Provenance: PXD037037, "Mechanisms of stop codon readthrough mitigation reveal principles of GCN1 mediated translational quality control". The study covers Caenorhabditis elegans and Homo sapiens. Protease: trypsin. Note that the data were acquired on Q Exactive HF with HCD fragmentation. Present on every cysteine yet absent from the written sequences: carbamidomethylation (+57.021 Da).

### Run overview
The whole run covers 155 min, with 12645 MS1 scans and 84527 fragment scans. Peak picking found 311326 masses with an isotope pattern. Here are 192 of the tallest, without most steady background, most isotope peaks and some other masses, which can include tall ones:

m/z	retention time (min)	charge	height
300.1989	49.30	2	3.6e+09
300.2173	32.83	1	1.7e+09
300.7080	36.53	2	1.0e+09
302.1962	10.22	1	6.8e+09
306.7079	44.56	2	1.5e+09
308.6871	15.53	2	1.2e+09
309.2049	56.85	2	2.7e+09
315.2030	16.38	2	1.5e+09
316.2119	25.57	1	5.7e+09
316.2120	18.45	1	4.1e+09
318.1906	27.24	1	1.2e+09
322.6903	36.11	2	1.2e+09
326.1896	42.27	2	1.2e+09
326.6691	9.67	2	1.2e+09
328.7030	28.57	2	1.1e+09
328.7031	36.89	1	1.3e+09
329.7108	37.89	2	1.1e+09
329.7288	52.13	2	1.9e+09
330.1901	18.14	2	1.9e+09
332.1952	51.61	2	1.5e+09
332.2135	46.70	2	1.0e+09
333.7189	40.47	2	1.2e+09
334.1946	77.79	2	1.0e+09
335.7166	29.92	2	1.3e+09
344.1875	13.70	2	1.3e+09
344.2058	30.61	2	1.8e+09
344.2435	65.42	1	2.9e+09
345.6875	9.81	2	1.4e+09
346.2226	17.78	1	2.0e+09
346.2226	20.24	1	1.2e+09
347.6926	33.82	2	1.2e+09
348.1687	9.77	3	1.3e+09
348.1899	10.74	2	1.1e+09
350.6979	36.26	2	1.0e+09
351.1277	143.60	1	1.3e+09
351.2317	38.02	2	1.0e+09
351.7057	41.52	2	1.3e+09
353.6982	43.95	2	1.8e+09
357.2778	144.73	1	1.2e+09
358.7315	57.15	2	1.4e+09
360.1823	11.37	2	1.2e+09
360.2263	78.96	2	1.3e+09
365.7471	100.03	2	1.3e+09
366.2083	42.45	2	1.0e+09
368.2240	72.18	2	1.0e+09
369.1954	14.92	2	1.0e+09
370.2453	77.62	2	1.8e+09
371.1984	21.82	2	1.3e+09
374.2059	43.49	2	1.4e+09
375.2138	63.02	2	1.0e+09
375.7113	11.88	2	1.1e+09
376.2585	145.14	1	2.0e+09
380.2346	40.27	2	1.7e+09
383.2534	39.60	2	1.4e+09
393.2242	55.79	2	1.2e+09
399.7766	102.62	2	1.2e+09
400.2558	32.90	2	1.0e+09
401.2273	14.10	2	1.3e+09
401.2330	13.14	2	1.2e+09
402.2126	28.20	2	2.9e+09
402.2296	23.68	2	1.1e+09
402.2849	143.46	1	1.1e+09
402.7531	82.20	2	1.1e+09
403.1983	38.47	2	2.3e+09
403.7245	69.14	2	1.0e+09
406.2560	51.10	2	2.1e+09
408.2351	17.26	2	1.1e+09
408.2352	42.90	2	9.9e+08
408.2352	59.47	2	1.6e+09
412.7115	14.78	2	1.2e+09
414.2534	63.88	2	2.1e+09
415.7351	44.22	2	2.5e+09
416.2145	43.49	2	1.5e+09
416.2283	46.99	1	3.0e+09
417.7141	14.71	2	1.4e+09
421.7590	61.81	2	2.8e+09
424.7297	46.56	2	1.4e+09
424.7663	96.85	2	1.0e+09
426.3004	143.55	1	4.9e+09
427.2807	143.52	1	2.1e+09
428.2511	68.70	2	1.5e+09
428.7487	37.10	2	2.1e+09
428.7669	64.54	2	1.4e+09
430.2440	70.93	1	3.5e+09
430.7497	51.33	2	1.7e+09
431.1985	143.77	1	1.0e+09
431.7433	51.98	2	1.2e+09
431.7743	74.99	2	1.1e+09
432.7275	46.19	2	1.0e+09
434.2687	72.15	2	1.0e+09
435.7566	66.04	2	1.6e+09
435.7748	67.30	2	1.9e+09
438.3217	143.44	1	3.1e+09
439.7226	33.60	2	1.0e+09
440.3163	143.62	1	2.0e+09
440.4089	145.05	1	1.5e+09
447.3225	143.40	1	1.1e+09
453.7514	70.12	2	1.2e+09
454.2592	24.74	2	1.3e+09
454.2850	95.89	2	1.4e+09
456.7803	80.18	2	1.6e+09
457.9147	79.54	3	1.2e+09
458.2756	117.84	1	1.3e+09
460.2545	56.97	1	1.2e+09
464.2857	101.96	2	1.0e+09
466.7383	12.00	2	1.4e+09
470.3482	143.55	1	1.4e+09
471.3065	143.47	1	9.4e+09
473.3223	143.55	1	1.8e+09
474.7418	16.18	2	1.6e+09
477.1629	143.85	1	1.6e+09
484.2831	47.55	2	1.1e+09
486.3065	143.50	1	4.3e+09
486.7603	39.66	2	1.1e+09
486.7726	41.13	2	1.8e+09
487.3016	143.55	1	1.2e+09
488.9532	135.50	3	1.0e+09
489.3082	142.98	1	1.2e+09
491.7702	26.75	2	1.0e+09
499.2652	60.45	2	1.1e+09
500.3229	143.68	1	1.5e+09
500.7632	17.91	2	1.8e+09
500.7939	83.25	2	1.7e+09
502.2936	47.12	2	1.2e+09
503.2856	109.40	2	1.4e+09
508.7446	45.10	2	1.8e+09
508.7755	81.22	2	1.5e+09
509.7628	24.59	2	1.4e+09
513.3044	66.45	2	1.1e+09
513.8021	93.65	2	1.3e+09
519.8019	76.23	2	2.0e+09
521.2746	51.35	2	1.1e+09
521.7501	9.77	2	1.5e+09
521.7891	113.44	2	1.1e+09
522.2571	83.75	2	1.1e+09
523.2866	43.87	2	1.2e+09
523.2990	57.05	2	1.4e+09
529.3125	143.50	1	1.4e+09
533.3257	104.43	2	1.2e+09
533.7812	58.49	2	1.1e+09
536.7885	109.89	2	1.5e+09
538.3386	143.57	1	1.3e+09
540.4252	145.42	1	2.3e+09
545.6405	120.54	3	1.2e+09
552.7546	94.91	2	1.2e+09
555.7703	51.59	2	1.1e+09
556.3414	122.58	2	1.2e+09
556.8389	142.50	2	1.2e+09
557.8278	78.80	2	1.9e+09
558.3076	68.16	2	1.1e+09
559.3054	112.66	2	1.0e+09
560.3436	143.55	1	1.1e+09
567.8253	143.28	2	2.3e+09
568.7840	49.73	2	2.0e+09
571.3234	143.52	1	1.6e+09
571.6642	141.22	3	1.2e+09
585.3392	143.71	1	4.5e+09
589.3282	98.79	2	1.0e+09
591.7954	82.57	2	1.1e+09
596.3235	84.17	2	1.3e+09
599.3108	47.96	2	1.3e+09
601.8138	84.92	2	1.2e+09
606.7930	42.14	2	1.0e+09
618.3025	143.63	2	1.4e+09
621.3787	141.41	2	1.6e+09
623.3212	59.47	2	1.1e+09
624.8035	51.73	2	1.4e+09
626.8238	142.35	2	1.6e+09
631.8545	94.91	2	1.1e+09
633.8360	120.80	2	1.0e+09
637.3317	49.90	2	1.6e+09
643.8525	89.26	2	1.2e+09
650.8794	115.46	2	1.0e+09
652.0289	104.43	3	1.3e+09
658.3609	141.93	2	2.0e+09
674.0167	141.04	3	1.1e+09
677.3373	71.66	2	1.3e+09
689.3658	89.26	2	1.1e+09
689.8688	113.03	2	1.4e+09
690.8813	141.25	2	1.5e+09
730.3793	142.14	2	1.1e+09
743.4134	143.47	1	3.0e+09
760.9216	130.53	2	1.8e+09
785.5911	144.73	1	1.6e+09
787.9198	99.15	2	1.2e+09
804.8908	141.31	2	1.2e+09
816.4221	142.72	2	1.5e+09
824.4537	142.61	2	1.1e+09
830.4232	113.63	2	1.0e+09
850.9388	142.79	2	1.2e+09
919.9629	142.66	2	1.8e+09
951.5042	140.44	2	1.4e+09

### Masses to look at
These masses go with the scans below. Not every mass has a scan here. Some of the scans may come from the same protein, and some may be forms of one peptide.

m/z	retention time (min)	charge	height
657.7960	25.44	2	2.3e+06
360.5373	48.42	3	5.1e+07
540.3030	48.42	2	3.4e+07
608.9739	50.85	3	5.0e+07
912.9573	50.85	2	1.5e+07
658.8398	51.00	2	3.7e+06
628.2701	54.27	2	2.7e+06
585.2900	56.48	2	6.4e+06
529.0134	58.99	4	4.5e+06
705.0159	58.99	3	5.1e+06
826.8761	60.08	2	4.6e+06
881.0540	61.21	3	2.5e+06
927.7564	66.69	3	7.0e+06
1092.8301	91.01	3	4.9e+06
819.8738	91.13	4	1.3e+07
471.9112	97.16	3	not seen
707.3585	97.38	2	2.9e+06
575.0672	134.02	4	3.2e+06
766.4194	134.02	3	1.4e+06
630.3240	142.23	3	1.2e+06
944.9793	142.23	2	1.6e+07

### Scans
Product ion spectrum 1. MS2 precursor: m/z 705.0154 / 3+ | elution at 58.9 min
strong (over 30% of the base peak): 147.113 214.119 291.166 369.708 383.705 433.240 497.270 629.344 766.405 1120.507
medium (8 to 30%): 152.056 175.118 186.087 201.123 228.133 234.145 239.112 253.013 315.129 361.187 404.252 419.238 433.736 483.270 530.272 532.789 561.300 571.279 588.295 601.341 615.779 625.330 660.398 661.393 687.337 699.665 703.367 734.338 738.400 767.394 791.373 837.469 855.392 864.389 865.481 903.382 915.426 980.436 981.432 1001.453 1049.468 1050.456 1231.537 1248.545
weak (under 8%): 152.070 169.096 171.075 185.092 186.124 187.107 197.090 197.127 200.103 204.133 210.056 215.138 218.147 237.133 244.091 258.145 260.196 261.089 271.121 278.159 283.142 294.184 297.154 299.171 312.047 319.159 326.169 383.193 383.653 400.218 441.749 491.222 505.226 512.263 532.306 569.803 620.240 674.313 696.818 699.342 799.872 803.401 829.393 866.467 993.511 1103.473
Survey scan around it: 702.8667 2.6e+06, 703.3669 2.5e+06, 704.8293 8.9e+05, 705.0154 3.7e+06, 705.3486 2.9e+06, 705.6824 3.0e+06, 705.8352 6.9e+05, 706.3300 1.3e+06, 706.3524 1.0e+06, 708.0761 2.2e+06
Assigned peaks: y1 +K 147.113, y2 +S 234.145, y3 +G 291.166, y4 +I 404.252, y5 +Q 532.306, y8 +CGN(deam) 864.389, y10 +GQ 1049.468, y11 +A 1120.507, y13(2+) +VQ 674.313, b4 530.272, b5 +V 629.344, b6 +H 766.405, b6(2+) 383.705, b7 +V 865.481, b7(2+) 433.240, b8(2+) +Q 497.270, b9(2+) +A 532.789, b10(2+) +G 561.300, b11(2+) +Q 625.330, b14(2+) +CGN(deam) 791.373, b15(2+) +Q 855.392, y5-NH3(2+) 258.145, y7-NH3 687.337, y11-NH3 1103.473, y12-NH3 1231.537, y12-H2O(2+) 615.779, y14-NH3(2+) 734.338, b2-NH3 271.121, b4-H2O 512.263, precursor-NH3(3+) 699.342, internal GQ 186.087, internal QA 200.103, internal VQ 228.133, internal VH 237.133, internal N(deam)Q 244.091, internal VQA 299.171
Best candidate: MREIVHVQAGQCGN(deam)QIGSK
Posterior probability: 0.90
Next best: nothing close

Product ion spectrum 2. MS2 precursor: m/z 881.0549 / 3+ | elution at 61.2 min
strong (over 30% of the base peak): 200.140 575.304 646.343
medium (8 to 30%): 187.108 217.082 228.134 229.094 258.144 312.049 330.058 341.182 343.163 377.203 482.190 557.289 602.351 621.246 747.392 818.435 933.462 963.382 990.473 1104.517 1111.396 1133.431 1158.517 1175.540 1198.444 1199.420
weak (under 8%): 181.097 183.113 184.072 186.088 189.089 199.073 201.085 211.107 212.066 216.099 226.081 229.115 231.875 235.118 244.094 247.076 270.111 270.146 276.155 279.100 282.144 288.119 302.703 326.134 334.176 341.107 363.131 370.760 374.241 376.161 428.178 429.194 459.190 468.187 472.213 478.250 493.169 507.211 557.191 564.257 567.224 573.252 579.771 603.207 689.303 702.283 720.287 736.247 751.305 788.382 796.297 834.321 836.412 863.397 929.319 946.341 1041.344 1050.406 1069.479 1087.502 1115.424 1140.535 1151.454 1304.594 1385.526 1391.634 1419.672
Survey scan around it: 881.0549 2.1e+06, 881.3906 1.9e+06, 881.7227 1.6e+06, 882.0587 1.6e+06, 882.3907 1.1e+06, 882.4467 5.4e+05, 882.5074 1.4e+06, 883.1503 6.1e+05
Assigned peaks: y2 +EK 276.155, y3 +T 377.203, y4 +T 478.250, y5 +P 575.304, y6 +A 646.343, y7 +T 747.392, y8 +A 818.435, y9 +D 933.462, y10 +G 990.473, y11 +N 1104.517, y12 +A 1175.540, y13 +E 1304.594, y14 +S 1391.634, b2 +NL 228.134, b3 +D 343.163, b5 +ET 573.252, b6 +M(ox) 720.287, b7 +N 834.321, b8 +E 963.382, b9 +S 1050.406, b10 +T 1151.454, y2-H2O 258.144, y5-H2O 557.289, y11-NH3 1087.502, y12-NH3 1158.517, y12-NH3(2+) 579.771, b2-NH3 211.107, b3-NH3 326.134, b6-H2O 702.283, b8-NH3 946.341, b10-H2O 1133.431, a2 200.140, internal AN 186.088, internal VS 187.108, internal ST 189.089, internal ES-H2O 199.073, internal EA 201.085, internal NE-CO 216.099, internal ES 217.082, internal NE-H2O 226.081, internal NE 244.094, internal SEA-H2O 270.111, internal TAP 270.146, internal SEA 288.119, internal ATAP 341.182, internal TM(ox)N 363.131
Best candidate: NLDETM(ox)NESTVSEANGDATAPTTEK
Posterior probability: 0.99
Next best: nothing close

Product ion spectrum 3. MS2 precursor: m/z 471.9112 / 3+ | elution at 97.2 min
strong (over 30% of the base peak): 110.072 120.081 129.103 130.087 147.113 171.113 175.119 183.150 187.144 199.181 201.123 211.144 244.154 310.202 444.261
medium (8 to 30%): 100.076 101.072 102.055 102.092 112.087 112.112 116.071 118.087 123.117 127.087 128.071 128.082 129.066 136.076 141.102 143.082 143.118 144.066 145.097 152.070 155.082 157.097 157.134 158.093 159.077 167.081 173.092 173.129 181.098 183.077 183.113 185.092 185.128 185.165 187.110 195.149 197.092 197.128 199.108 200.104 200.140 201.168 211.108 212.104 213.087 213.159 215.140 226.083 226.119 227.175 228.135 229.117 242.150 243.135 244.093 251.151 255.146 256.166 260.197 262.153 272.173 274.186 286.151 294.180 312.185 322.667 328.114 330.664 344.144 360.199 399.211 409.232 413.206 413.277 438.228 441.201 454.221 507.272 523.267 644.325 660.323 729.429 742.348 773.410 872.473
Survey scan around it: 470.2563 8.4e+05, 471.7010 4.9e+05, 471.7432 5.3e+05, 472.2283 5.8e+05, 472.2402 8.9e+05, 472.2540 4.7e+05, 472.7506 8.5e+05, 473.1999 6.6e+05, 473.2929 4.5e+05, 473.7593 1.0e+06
Assigned peaks: y1 +R 175.119, y3 +NA 360.199, y4 +F 507.272, y5 +H(ox) 660.323, y5(2+) 330.664, y6 +L 773.410, y7 +V 872.473, y11(3+) 438.228, b2 +TP 199.108, y1-NH3 158.093, b2-H2O 181.098, a2 171.113, immonium H 110.072, immonium R-NH3 112.087, immonium F 120.081
Best candidate: TPDDIVLH(ox)FNAR
Posterior probability: 0.70
Next best: nothing close

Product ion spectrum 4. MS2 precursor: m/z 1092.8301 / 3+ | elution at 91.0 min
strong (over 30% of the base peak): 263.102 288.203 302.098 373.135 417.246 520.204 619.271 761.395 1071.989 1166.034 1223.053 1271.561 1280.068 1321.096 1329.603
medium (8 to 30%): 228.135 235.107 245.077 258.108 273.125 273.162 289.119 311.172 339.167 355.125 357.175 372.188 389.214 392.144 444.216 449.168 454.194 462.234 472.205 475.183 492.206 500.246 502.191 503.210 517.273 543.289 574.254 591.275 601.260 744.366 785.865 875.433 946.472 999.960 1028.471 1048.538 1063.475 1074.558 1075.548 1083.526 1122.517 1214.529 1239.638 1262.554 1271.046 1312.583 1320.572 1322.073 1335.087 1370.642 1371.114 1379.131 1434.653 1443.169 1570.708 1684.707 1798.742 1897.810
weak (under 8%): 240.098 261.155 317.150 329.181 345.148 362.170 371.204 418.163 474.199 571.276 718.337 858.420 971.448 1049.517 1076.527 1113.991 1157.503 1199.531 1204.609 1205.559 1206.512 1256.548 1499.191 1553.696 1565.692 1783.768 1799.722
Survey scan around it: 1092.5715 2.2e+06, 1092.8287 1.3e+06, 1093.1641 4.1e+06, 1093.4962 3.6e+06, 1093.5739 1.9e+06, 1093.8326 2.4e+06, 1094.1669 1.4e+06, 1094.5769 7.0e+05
Assigned peaks: y2 +NK 261.155, y3 +Q 389.214, y4 +Q 517.273, y6 +PF 761.395, y7 +N 875.433, y8 +A 946.472, y9 +H 1083.526, y10 +R 1239.638, y13(2+) +SED 785.865, y16(2+) +GWQ 971.448, y17(2+) +G 999.960, y18(2+) +G 1028.471, y19(2+) +S 1071.989, y20(2+) +T 1122.517, y21(2+) +S 1166.034, y22(2+) +N 1223.053, y23(2+) +N 1280.068, y24(2+) +V 1329.603, y25(2+) +V 1379.131, y27(2+) +GA 1443.169, b2 +FD 263.102, b3 +E 392.144, b4 +G 449.168, b5 +A 520.204, b6 +V 619.271, b7 +V 718.337, b29(2+) 1565.692, y3-H2O 371.204, y3-NH3 372.188, y4-NH3 500.246, y6-NH3 744.366, y7-NH3 858.420, y13-NH3 1553.696, y19-NH3(2+) 1063.475, y20-NH3(2+) 1113.991, y22-NH3(2+) 1214.529, y23-NH3(2+) 1271.561, y24-NH3(2+) 1321.096, y25-NH3(2+) 1370.642, y27-NH3(2+) 1434.653, y28-NH3(2+) 1499.191, b5-H2O 502.191, b6-H2O 601.260, b22-NH3(2+) 1157.503, a2 235.107, a5 492.206, a6 591.275, internal GAV 228.135, internal EGA-H2O 240.098, internal DE 245.077, internal EGA 258.108, internal DEG 302.098, internal EGAV 357.175, internal DEGA 373.135
Best candidate: FDEGAVVNNSTSGGGWQSEDRHANPFQQNK
Posterior probability: 0.99
Next best: nothing close

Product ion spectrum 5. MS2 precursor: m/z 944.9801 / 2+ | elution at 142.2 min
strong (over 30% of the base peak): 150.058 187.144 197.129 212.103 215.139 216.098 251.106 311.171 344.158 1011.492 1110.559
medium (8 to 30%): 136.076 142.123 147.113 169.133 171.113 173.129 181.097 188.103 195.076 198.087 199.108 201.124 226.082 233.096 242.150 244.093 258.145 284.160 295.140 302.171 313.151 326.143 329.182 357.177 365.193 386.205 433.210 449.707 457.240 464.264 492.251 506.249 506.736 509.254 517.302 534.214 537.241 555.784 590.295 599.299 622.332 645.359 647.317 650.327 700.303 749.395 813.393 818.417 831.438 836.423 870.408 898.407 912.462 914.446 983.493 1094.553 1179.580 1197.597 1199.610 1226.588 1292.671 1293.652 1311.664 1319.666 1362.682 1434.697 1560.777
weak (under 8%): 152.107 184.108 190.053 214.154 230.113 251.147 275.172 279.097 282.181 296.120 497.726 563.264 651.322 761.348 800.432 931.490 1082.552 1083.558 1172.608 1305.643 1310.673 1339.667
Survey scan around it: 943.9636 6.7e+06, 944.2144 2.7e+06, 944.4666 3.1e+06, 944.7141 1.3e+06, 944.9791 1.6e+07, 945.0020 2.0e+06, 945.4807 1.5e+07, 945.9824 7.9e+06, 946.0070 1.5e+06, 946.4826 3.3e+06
Assigned peaks: y1 +M 150.058, y2 +T 251.106, y7 800.432, y11 1199.610, y12 +Y 1362.682, y14 +PT 1560.777, b2 +LT 215.139, b3 +N 329.182, b11 1226.588, b12 +L 1339.667, y2-H2O 233.096, y4-H2O 433.210, y6-H2O 645.359, b2-H2O 197.129, b3-H2O 311.171, a2 187.144, a12 1311.664, internal SLT-H2O 284.160, internal TNP-H2O 295.140, internal SLT 302.171, internal TNP 313.151, internal LNH 365.193, internal NHLV 464.264, immonium Y 136.076
Best candidate: LTNPTYGDLNHLVSLTM
Posterior probability: 0.99
Next best: nothing close

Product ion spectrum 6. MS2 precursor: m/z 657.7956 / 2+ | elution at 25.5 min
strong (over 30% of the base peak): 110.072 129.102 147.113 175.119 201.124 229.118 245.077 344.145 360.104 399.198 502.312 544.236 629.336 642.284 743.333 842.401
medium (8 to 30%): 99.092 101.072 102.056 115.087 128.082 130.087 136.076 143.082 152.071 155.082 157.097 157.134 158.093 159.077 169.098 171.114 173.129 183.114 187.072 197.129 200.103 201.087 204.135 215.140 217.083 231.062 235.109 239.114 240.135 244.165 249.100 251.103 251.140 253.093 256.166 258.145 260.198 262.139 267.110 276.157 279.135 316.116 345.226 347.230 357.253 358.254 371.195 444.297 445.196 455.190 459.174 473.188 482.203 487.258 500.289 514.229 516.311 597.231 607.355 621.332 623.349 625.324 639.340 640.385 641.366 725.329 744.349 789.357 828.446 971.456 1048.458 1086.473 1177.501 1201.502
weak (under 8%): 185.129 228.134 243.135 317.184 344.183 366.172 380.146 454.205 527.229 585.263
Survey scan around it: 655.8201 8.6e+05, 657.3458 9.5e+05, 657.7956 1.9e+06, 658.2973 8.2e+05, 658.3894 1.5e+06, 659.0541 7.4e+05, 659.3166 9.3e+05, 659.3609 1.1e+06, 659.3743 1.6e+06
Assigned peaks: y1 +K 147.113, y2 +D 262.139, y3 +H 399.198, y4 +D 514.229, y5 +A 585.263, y6 +G 642.284, y7 +T 743.333, y8 +V 842.401, y9 +E 971.456, y10 +D 1086.473, y11 +D 1201.502, b2 +LD 229.118, b3 +D 344.145, b4 +E 473.188, b10(2+) 527.229, y1-H2O 129.102, y1-NH3 130.087, y7-H2O 725.329, a2 201.124, a4 445.196, internal VTG-H2O 240.135, internal VTG 258.145, internal DDE 360.104, internal DDEV 459.174, immonium E 102.056, immonium H 110.072
Best candidate: LDDEVTGADHDK
Posterior probability: 0.99
Next best: nothing close

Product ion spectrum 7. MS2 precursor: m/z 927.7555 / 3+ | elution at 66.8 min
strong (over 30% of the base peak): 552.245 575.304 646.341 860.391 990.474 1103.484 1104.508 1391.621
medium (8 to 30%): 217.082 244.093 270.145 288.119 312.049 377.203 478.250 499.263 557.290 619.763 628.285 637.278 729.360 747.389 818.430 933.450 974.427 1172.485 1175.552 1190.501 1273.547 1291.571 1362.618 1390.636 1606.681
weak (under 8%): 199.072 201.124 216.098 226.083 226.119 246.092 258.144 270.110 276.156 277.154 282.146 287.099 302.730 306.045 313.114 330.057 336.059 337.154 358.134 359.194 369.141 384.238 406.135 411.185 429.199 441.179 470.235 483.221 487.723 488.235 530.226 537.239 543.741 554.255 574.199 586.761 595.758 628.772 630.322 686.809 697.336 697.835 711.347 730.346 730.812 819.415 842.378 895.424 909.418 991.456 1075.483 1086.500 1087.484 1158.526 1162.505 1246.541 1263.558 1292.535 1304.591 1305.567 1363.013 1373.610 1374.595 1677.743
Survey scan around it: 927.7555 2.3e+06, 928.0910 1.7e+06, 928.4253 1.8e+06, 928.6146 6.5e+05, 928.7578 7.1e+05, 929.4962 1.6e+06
Compared with scan 2, the neutral mass is about 140.10 Da heavier. Recurring here: scan 2's y7, y8, y9, y10, y11, y12, y13 and y14. Moved by the same mass: scan 2's b6 to 860.391 (b7 here), b7 to 974.427 (b8 here), b8 to 1103.484 (b9 here), b9 to 1190.501 (b10 here), b10 to 1291.571 (b11 here).
Assigned peaks: y2 +EK 276.156, y3 +T 377.203, y4 +T 478.250, y5 +P 575.304, y6 +A 646.341, y7 +T 747.389, y8 +A 818.430, y9 +D 933.450, y10 +G 990.474, y11 +N 1104.508, y12 +A 1175.552, y13 +E 1304.591, y14 +S 1391.621, b3 +RNL 384.238, b4 +D 499.263, b6 +ET 729.360, b7 +M 860.391, b8 +N 974.427, b8(2+) 487.723, b9 +E 1103.484, b9(2+) 552.245, b10 +S 1190.501, b10(2+) 595.758, b11 +T 1291.571, b12 +V 1390.636, b14 +SE 1606.681, b15 +A 1677.743, y2-H2O 258.144, y3-H2O 359.194, y5-H2O 557.290, y11-H2O 1086.500, y11-NH3 1087.484, y12-NH3 1158.526, y14-NH3 1374.595, y18-H2O(2+) 895.424, b6-H2O 711.347, b7-H2O 842.378, b10-H2O 1172.485, b10-H2O(2+) 586.761, b11-H2O 1273.547, b11-H2O(2+) 637.278, b12-NH3 1373.610, b12-H2O(2+) 686.809, b13-NH3(2+) 730.812, a9 1075.483, a11 1263.558, internal ES-H2O 199.072, internal TV 201.124, internal NE-CO 216.098, internal ES 217.082, internal NE-H2O 226.083, internal NE 244.093, internal MN 246.092, internal SEA-H2O 270.110, internal TAP 270.145, internal NGD 287.099, internal SEA 288.119, internal ANGD 358.134, internal PTTE 429.199
Best candidate: RNLDETMNESTVSEANGDATAPTTEK
Posterior probability: 0.99
Next best: nothing close

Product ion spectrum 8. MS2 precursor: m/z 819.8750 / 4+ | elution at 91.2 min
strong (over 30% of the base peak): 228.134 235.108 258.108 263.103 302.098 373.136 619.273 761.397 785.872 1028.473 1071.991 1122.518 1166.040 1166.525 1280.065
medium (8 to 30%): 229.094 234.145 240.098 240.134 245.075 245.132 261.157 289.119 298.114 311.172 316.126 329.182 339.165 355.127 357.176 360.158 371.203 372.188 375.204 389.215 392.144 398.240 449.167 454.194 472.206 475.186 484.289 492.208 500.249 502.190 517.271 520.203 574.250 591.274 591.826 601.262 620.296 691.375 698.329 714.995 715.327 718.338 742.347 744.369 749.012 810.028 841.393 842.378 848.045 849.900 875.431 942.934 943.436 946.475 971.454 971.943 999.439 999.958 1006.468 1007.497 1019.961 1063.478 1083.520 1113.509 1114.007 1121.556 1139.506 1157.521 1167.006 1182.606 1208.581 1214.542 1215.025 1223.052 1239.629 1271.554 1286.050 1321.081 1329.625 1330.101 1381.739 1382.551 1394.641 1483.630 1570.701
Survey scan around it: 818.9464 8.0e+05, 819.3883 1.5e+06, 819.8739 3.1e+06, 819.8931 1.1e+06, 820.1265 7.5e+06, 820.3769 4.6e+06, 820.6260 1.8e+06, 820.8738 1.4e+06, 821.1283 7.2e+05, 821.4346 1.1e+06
The same neutral mass as scan 4, in a different charge state and at about the same time. Shared peaks include scan 4's y17(2+), y18(2+), y19(2+), y20(2+), y21(2+), y22(2+), y23(2+) and y24(2+).
Assigned peaks: y2 +NK 261.157, y3 +Q 389.215, y4 +Q 517.271, y6 +PF 761.397, y7 +N 875.431, y8 +A 946.475, y9 +H 1083.520, y10 +R 1239.629, y12(2+) +ED 742.347, y13(2+) +S 785.872, y14(2+) +Q 849.900, y15(2+) +W 942.934, y16(2+) +G 971.454, y17(2+) +G 999.958, y18(2+) +G 1028.473, y19(2+) +S 1071.991, y19(3+) 714.995, y20(2+) +T 1122.518, y21(2+) +S 1166.040, y22(2+) +N 1223.052, y23(2+) +N 1280.065, y24(2+) +V 1329.625, y26(3+) +AV 943.436, b2 +FD 263.103, b3 +E 392.144, b4 +G 449.167, b5 +A 520.203, b6 +V 619.273, b7 +V 718.338, y3-H2O 371.203, y3-NH3 372.188, y4-NH3 500.249, y6-NH3 744.369, y14-NH3(2+) 841.393, y18-NH3(2+) 1019.961, y19-NH3(2+) 1063.478, y20-H2O(2+) 1113.509, y20-NH3(2+) 1114.007, y21-NH3(2+) 1157.521, y22-NH3(2+) 1214.542, y23-NH3(2+) 1271.554, y24-NH3(2+) 1321.081, b5-H2O 502.190, b6-H2O 601.262, a2 235.108, a5 492.208, a6 591.274, internal GAV 228.134, internal NN 229.094, internal EGA-H2O 240.098, internal DE 245.075, internal EGA 258.108, internal NNS-H2O 298.114, internal DEG 302.098, internal NNS 316.126, internal EGAV 357.176, internal DEGA 373.136, y19(3+)+i 715.327
Best candidate: FDEGAVVNNSTSGGGWQSEDRHANPFQQNK
Posterior probability: 0.99
Next best: nothing close

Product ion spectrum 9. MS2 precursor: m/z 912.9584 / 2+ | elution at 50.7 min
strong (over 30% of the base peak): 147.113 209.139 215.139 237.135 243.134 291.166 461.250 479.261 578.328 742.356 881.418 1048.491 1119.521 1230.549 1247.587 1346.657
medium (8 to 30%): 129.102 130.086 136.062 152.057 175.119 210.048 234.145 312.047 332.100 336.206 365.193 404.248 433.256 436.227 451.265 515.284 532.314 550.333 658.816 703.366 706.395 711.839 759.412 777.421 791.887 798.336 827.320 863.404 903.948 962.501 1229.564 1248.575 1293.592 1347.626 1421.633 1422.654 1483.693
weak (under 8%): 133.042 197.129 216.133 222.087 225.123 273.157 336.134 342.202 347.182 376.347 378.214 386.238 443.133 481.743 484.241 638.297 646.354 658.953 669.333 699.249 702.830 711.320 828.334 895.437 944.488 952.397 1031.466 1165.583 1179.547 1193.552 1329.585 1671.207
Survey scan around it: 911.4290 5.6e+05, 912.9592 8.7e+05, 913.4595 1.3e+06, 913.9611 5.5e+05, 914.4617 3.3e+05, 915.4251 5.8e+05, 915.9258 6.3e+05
Against scan 1, this peptide measures about 288.12 Da lighter. Shared peaks include that scan's y1, y2, y3, y4 and y5. Moved by the same mass, divided by the ion's charge: scan 1's b15(2+) to 711.320 (b13(2+) here).
Assigned peaks: y1 +K 147.113, y2 +S 234.145, y3 +G 291.166, y4 +I 404.248, y5 +Q 532.314, y6 +N 646.354, y7 +G 703.366, y8 +C 863.404, y10 +GQ 1048.491, y11 +A 1119.521, y12 +Q 1247.587, y13 +V 1346.657, y14 +H 1483.693, y14(2+) 742.356, y15(2+) +V 791.887, b2 +EI 243.134, b3 +V 342.202, b4 +H 479.261, b5 +V 578.328, b6 +Q 706.395, b7 +A 777.421, b9 +GQ 962.501, b11 +CG 1179.547, b12 +N 1293.592, b13 +Q 1421.633, b13(2+) 711.320, y1-H2O 129.102, y1-NH3 130.086, y2-H2O 216.133, y3-H2O 273.157, y4-H2O 386.238, y5-NH3 515.284, y10-NH3 1031.466, y12-H2O 1229.564, y12-NH3 1230.549, b2-H2O 225.123, b4-H2O 461.250, b7-H2O 759.412, b9-H2O 944.488, b12-H2O(2+) 638.297, b13-NH3(2+) 702.830, a2 215.139, a4 451.265, a5 550.333, precursor-H2O(2+) 903.948, internal VH-CO 209.139, internal VH 237.135, internal CGN 332.100, internal VHV 336.206, internal HVQ 365.193, internal HVQA 436.227, immonium C(cam) 133.042
Best candidate: EIVHVQAGQCGNQIGSK
Posterior probability: 0.99
Next best: nothing close

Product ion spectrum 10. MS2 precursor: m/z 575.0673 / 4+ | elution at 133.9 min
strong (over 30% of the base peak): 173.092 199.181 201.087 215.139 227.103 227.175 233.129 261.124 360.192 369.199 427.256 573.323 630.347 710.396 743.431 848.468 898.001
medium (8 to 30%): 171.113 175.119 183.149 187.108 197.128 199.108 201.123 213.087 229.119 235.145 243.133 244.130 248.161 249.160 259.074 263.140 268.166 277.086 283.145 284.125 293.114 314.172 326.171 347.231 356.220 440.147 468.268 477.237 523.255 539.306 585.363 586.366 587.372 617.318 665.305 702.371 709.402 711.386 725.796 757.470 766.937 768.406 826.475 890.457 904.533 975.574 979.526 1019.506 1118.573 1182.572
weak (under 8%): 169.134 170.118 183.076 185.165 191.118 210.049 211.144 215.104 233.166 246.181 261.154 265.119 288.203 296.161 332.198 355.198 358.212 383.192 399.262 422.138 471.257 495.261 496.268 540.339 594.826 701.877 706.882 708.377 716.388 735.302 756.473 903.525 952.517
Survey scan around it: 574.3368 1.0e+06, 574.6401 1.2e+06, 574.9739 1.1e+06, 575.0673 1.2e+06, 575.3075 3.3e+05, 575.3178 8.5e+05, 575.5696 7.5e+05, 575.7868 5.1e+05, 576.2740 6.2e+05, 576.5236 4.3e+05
Assigned peaks: y1 +R 175.119, y3 +GH 369.199, y4 +V 468.268, y5 +A 539.306, y7 +GL 709.402, y13(2+) 710.396, y14(2+) +I 766.937, y15(2+) +Y 848.468, y16(2+) +V 898.001, y17(2+) +Y 979.526, b2 +EI 243.133, b19(3+) 708.377, y13-NH3(2+) 701.877, a2 215.139, internal PYV 360.192, internal PYVY 523.255
Best candidate: EIPYVYIPSREQLGLAVGHR
Posterior probability: 0.99
Next best: nothing close

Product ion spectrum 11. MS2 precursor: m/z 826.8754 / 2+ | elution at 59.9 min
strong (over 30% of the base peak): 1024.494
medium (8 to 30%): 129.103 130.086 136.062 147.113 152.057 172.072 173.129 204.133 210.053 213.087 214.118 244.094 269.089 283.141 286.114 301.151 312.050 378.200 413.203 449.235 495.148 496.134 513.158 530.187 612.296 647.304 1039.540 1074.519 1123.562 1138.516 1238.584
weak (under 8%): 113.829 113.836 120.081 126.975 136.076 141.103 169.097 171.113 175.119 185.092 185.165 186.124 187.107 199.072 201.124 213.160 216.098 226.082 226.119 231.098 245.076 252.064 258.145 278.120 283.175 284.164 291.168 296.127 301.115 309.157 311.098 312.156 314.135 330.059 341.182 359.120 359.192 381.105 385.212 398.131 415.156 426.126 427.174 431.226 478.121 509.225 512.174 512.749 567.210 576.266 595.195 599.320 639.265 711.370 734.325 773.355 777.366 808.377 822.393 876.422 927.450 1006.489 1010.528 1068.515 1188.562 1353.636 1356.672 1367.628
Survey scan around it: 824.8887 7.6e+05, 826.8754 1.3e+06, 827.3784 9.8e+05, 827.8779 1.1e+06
Assigned peaks: y1 +K 147.113, y2 +G 204.133, y3 +S 291.168, y4 +S 378.200, y5 +A 449.235, y6 +Y 612.296, y7 +V 711.370, y9 +SE 927.450, y10 +P 1024.494, y10(2+) 512.749, y11 +V 1123.562, y12 +D 1238.584, y13 +E 1367.628, b2 +NG 172.072, b3 +N 286.114, b4 +E 415.156, b5 +D 530.187, y1-H2O 129.103, y1-NH3 130.086, y2-H2O 186.124, y2-NH3 187.107, y5-H2O 431.226, y8-H2O 822.393, y10-H2O 1006.489, b3-NH3 269.089, b4-NH3 398.131, b5-H2O 512.174, b5-NH3 513.158, internal PS 185.092, internal NE-CO 216.098, internal NE-H2O 226.082, internal NE 244.094, internal ED 245.076, internal GNE 301.115, internal DVP 312.156, internal PSE 314.135, internal NED 359.120, internal VPSE 413.203, internal PSEVY 576.266, internal PSEVYA 647.304, immonium Y 136.076
Best candidate: NGNEDVPSEVYASSGK
Posterior probability: 0.99
Next best: nothing close

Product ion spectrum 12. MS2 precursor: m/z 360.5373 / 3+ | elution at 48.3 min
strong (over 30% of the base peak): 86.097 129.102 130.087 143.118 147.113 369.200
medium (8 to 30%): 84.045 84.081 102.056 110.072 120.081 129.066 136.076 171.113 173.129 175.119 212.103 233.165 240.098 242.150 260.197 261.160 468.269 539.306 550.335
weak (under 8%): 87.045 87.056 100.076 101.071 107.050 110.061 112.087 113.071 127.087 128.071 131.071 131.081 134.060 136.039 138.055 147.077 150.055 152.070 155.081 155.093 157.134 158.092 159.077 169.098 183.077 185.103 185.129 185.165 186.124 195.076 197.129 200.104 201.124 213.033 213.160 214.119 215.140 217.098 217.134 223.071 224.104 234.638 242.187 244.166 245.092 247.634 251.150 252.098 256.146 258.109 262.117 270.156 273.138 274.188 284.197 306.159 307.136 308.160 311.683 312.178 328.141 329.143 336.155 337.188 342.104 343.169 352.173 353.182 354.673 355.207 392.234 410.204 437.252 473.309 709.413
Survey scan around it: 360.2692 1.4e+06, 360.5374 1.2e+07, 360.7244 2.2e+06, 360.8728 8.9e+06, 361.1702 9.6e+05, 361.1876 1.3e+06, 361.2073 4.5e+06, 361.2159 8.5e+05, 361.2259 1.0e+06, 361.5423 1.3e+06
Relative to scan 10, the neutral mass is about 1217.65 Da lighter. The peaks in common include that scan's y1, y3, y4, y5 and y7.
Assigned peaks: y1 +R 175.119, y2 +H 312.178, y3 +G 369.200, y3(2+) 185.103, y4 +V 468.269, y4(2+) 234.638, y5 +A 539.306, y5(2+) 270.156, y7 +GL 709.413, y7(2+) 355.207, b2 +EQ 258.109, y1-NH3 158.092, y3-NH3 352.173, b2-H2O 240.098, b3-H2O 353.182, b4-H2O 410.204, a1 102.056, internal GLA 242.150, internal LGL 284.197, immonium E-H2O 84.045, immonium L/I 86.097, immonium Q 101.071, immonium H 110.072, immonium R-NH3 112.087
Best candidate: EQLGLAVGHR
Posterior probability: 0.99
Next best: nothing close

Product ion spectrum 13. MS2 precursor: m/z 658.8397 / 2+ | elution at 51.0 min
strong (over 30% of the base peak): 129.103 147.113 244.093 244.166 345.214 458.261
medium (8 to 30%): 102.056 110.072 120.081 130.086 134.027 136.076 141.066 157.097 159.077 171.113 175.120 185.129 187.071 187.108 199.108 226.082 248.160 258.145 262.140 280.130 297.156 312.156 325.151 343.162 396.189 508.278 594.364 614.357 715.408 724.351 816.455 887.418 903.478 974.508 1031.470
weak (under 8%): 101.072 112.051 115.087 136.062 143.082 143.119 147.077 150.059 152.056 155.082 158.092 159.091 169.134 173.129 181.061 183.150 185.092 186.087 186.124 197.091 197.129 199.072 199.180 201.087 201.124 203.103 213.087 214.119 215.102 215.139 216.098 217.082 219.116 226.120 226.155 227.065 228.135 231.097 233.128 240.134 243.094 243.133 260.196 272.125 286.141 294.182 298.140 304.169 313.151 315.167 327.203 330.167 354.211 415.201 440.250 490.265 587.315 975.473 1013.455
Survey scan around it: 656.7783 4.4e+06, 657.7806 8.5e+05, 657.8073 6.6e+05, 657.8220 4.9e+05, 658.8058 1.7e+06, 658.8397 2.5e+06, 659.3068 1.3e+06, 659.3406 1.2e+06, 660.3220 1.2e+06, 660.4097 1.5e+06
Assigned peaks: y1 +K 147.113, y2 +D 262.140, y4 +PV 458.261, y6 +GV 614.357, y9 +STT 903.478, y10 +A 974.508, b2 +EN 244.093, b3 +V 343.162, y1-H2O 129.103, y1-NH3 130.086, y4-H2O 440.250, b2-H2O 226.082, b2-NH3 227.065, b3-H2O 325.151, b4-H2O 396.189, a1 102.056, a2 216.098, a3 315.167, internal VAS-H2O 240.134, internal VAS 258.145, internal PVD 312.156
Best candidate: ENVASTTGVPVDK
Posterior probability: 0.99
Next best: nothing close

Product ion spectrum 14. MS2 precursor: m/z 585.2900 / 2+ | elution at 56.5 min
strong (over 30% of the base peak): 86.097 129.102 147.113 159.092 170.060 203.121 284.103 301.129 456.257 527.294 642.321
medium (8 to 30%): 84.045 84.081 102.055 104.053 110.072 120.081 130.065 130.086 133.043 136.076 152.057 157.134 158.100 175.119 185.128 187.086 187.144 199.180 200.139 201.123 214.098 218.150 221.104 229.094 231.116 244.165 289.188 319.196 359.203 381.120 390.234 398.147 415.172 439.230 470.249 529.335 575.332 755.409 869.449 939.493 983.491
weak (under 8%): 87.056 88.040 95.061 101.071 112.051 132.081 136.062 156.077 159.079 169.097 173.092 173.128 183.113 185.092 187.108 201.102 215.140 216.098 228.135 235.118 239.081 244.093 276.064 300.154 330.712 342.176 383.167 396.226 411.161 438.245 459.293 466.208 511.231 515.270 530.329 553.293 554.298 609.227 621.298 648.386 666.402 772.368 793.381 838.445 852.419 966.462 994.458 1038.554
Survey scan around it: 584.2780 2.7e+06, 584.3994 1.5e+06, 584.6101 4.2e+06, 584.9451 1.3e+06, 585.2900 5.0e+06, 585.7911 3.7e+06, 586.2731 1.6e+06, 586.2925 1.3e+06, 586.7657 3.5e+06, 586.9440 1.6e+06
Assigned peaks: y1 +R 175.119, y3 +PS 359.203, y4 +P 456.257, y5 +A 527.294, y6 +D 642.321, y7 +L 755.409, y8 +N 869.449, y9 +N 983.491, b2 +WN 301.129, b3 +N 415.172, y3-NH3 342.176, y4-H2O 438.245, y4-NH3 439.230, y8-NH3 852.419, y9-NH3 966.462, b2-NH3 284.103, b3-NH3 398.147, b4-NH3 511.231, internal LDA 300.154, immonium L/I 86.097, immonium N 87.056, immonium D 88.040, immonium W 159.092
Best candidate: WNNLDAPPSR
Posterior probability: 0.99
Next best: nothing close

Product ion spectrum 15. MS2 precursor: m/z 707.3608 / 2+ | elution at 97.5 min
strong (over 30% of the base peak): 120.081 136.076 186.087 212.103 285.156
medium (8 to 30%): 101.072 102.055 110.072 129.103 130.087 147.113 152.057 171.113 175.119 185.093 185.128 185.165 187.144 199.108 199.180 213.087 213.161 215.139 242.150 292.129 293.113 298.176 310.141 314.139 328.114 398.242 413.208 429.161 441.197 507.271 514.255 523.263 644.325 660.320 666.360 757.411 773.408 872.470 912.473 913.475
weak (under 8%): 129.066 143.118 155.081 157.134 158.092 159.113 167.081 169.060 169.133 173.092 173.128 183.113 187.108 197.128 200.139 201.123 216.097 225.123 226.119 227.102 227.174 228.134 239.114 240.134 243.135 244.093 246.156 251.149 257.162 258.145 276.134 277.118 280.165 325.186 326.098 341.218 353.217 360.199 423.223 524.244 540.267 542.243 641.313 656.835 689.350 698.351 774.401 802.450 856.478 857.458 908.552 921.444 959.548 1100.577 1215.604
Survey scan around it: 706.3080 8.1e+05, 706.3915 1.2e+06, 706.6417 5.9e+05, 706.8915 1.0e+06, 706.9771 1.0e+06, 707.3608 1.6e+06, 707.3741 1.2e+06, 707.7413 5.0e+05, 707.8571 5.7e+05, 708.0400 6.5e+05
Assigned peaks: y1 +R 175.119, y2 +A 246.156, y3 +N 360.199, y4 +F 507.271, y5 +H(ox) 660.320, y6 +L 773.408, y7 +V 872.470, y9 +DI 1100.577, y10 +D 1215.604, y11(2+) +P 656.835, b2 +TP 199.108, b3 +D 314.139, b4 +D 429.161, b5 +I 542.243, b6 +V 641.313, y1-NH3 158.092, b5-H2O 524.244, a2 171.113, precursor-H2O(2+) 698.351, internal PDD 328.114, internal PDDI 441.197, internal PDDIV 540.267, immonium H 110.072, immonium F 120.081
Best candidate: TPDDIVLH(ox)FNAR
Posterior probability: 0.70
Next best: nothing close

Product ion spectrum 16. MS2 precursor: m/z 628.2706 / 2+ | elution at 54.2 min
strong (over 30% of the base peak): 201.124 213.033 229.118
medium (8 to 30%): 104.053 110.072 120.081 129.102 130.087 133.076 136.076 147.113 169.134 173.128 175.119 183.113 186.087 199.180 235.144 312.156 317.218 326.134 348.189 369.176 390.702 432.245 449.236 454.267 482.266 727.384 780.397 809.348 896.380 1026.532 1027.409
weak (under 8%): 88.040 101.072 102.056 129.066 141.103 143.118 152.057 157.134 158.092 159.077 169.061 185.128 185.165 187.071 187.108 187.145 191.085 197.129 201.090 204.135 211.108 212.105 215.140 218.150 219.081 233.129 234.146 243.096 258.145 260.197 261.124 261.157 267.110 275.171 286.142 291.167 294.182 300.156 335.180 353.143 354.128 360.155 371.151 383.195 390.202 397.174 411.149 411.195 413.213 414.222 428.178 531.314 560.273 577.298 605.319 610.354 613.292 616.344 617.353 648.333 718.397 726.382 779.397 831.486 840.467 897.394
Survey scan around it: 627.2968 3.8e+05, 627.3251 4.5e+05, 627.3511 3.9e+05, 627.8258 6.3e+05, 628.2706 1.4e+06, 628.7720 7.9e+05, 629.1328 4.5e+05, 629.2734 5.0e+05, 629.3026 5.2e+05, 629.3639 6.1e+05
Assigned peaks: y1 +K 147.113, y2 +G 204.135, y3 +S 291.167, y4 +G 348.189, y5 +T 449.236, y8 +CAQ(deam) 809.348, y9 +S 896.380, b2 +DL 229.118, b3 +M 360.155, y1-H2O 129.102, y1-NH3 130.087, y2-NH3 187.108, y6-H2O 560.273, b2-H2O 211.108, a1 88.040, a2 201.124, immonium M 104.053
Best candidate: DLMSCAQ(deam)TGSGK
Posterior probability: 0.85
Next best: nothing close

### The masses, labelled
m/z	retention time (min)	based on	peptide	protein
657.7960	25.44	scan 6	LDDEVTGADHDK	gld-2
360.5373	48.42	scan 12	EQLGLAVGHR	Y48A6B.3
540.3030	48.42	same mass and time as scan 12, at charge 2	EQLGLAVGHR	Y48A6B.3
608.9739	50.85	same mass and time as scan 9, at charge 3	EIVHVQAGQCGNQIGSK	tbb-2
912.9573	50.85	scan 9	EIVHVQAGQCGNQIGSK	tbb-2
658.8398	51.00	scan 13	ENVASTTGVPVDK	gld-2
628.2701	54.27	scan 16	DLMSCAQ(deam)TGSGK	laf-1
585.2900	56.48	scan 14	WNNLDAPPSR	laf-1
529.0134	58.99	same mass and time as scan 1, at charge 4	MREIVHVQAGQCGN(deam)QIGSK	tbb-2
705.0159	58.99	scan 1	MREIVHVQAGQCGN(deam)QIGSK	tbb-2
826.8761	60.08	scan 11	NGNEDVPSEVYASSGK	cri-3
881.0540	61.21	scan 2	NLDETM(ox)NESTVSEANGDATAPTTEK	Y48A6B.3
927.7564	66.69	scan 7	RNLDETMNESTVSEANGDATAPTTEK	Y48A6B.3
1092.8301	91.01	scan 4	FDEGAVVNNSTSGGGWQSEDRHANPFQQNK	lec-6
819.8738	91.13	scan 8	FDEGAVVNNSTSGGGWQSEDRHANPFQQNK	lec-6
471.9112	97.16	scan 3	TPDDIVLH(ox)FNAR (uncertain)	lec-6, if the peptide is right
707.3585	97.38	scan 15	TPDDIVLH(ox)FNAR (uncertain)	lec-6, if the peptide is right
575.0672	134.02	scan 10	EIPYVYIPSREQLGLAVGHR	Y48A6B.3
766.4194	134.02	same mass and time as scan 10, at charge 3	EIPYVYIPSREQLGLAVGHR	Y48A6B.3
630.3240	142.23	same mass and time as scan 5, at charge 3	LTNPTYGDLNHLVSLTM	tbb-2
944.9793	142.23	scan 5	LTNPTYGDLNHLVSLTM	tbb-2

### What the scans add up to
- Scans 1, 5 and 9: 3 peptides of Tubulin beta-2 chain (tbb-2, P52275). These scans cover residues 1-19 and 217-233 of its 450 residues.
- Scans 2, 7, 10 and 12: 4 peptides of Putative H/ACA ribonucleoprotein complex subunit 2-like protein (Y48A6B.3, Q9XXD4). These scans cover residues 4-29 and 111-130 of its 163 residues.
- Scans 6 and 13: 2 peptides of Poly(A) RNA polymerase gld-2 (gld-2, O17087). These scans cover residues 445-456 and 1059-1071 of its 1113 residues.
- Scans 14 and 16: 2 peptides of ATP-dependent RNA helicase laf-1 (laf-1, D0PV95). These scans cover residues 173-182 and 270-281 of its 708 residues.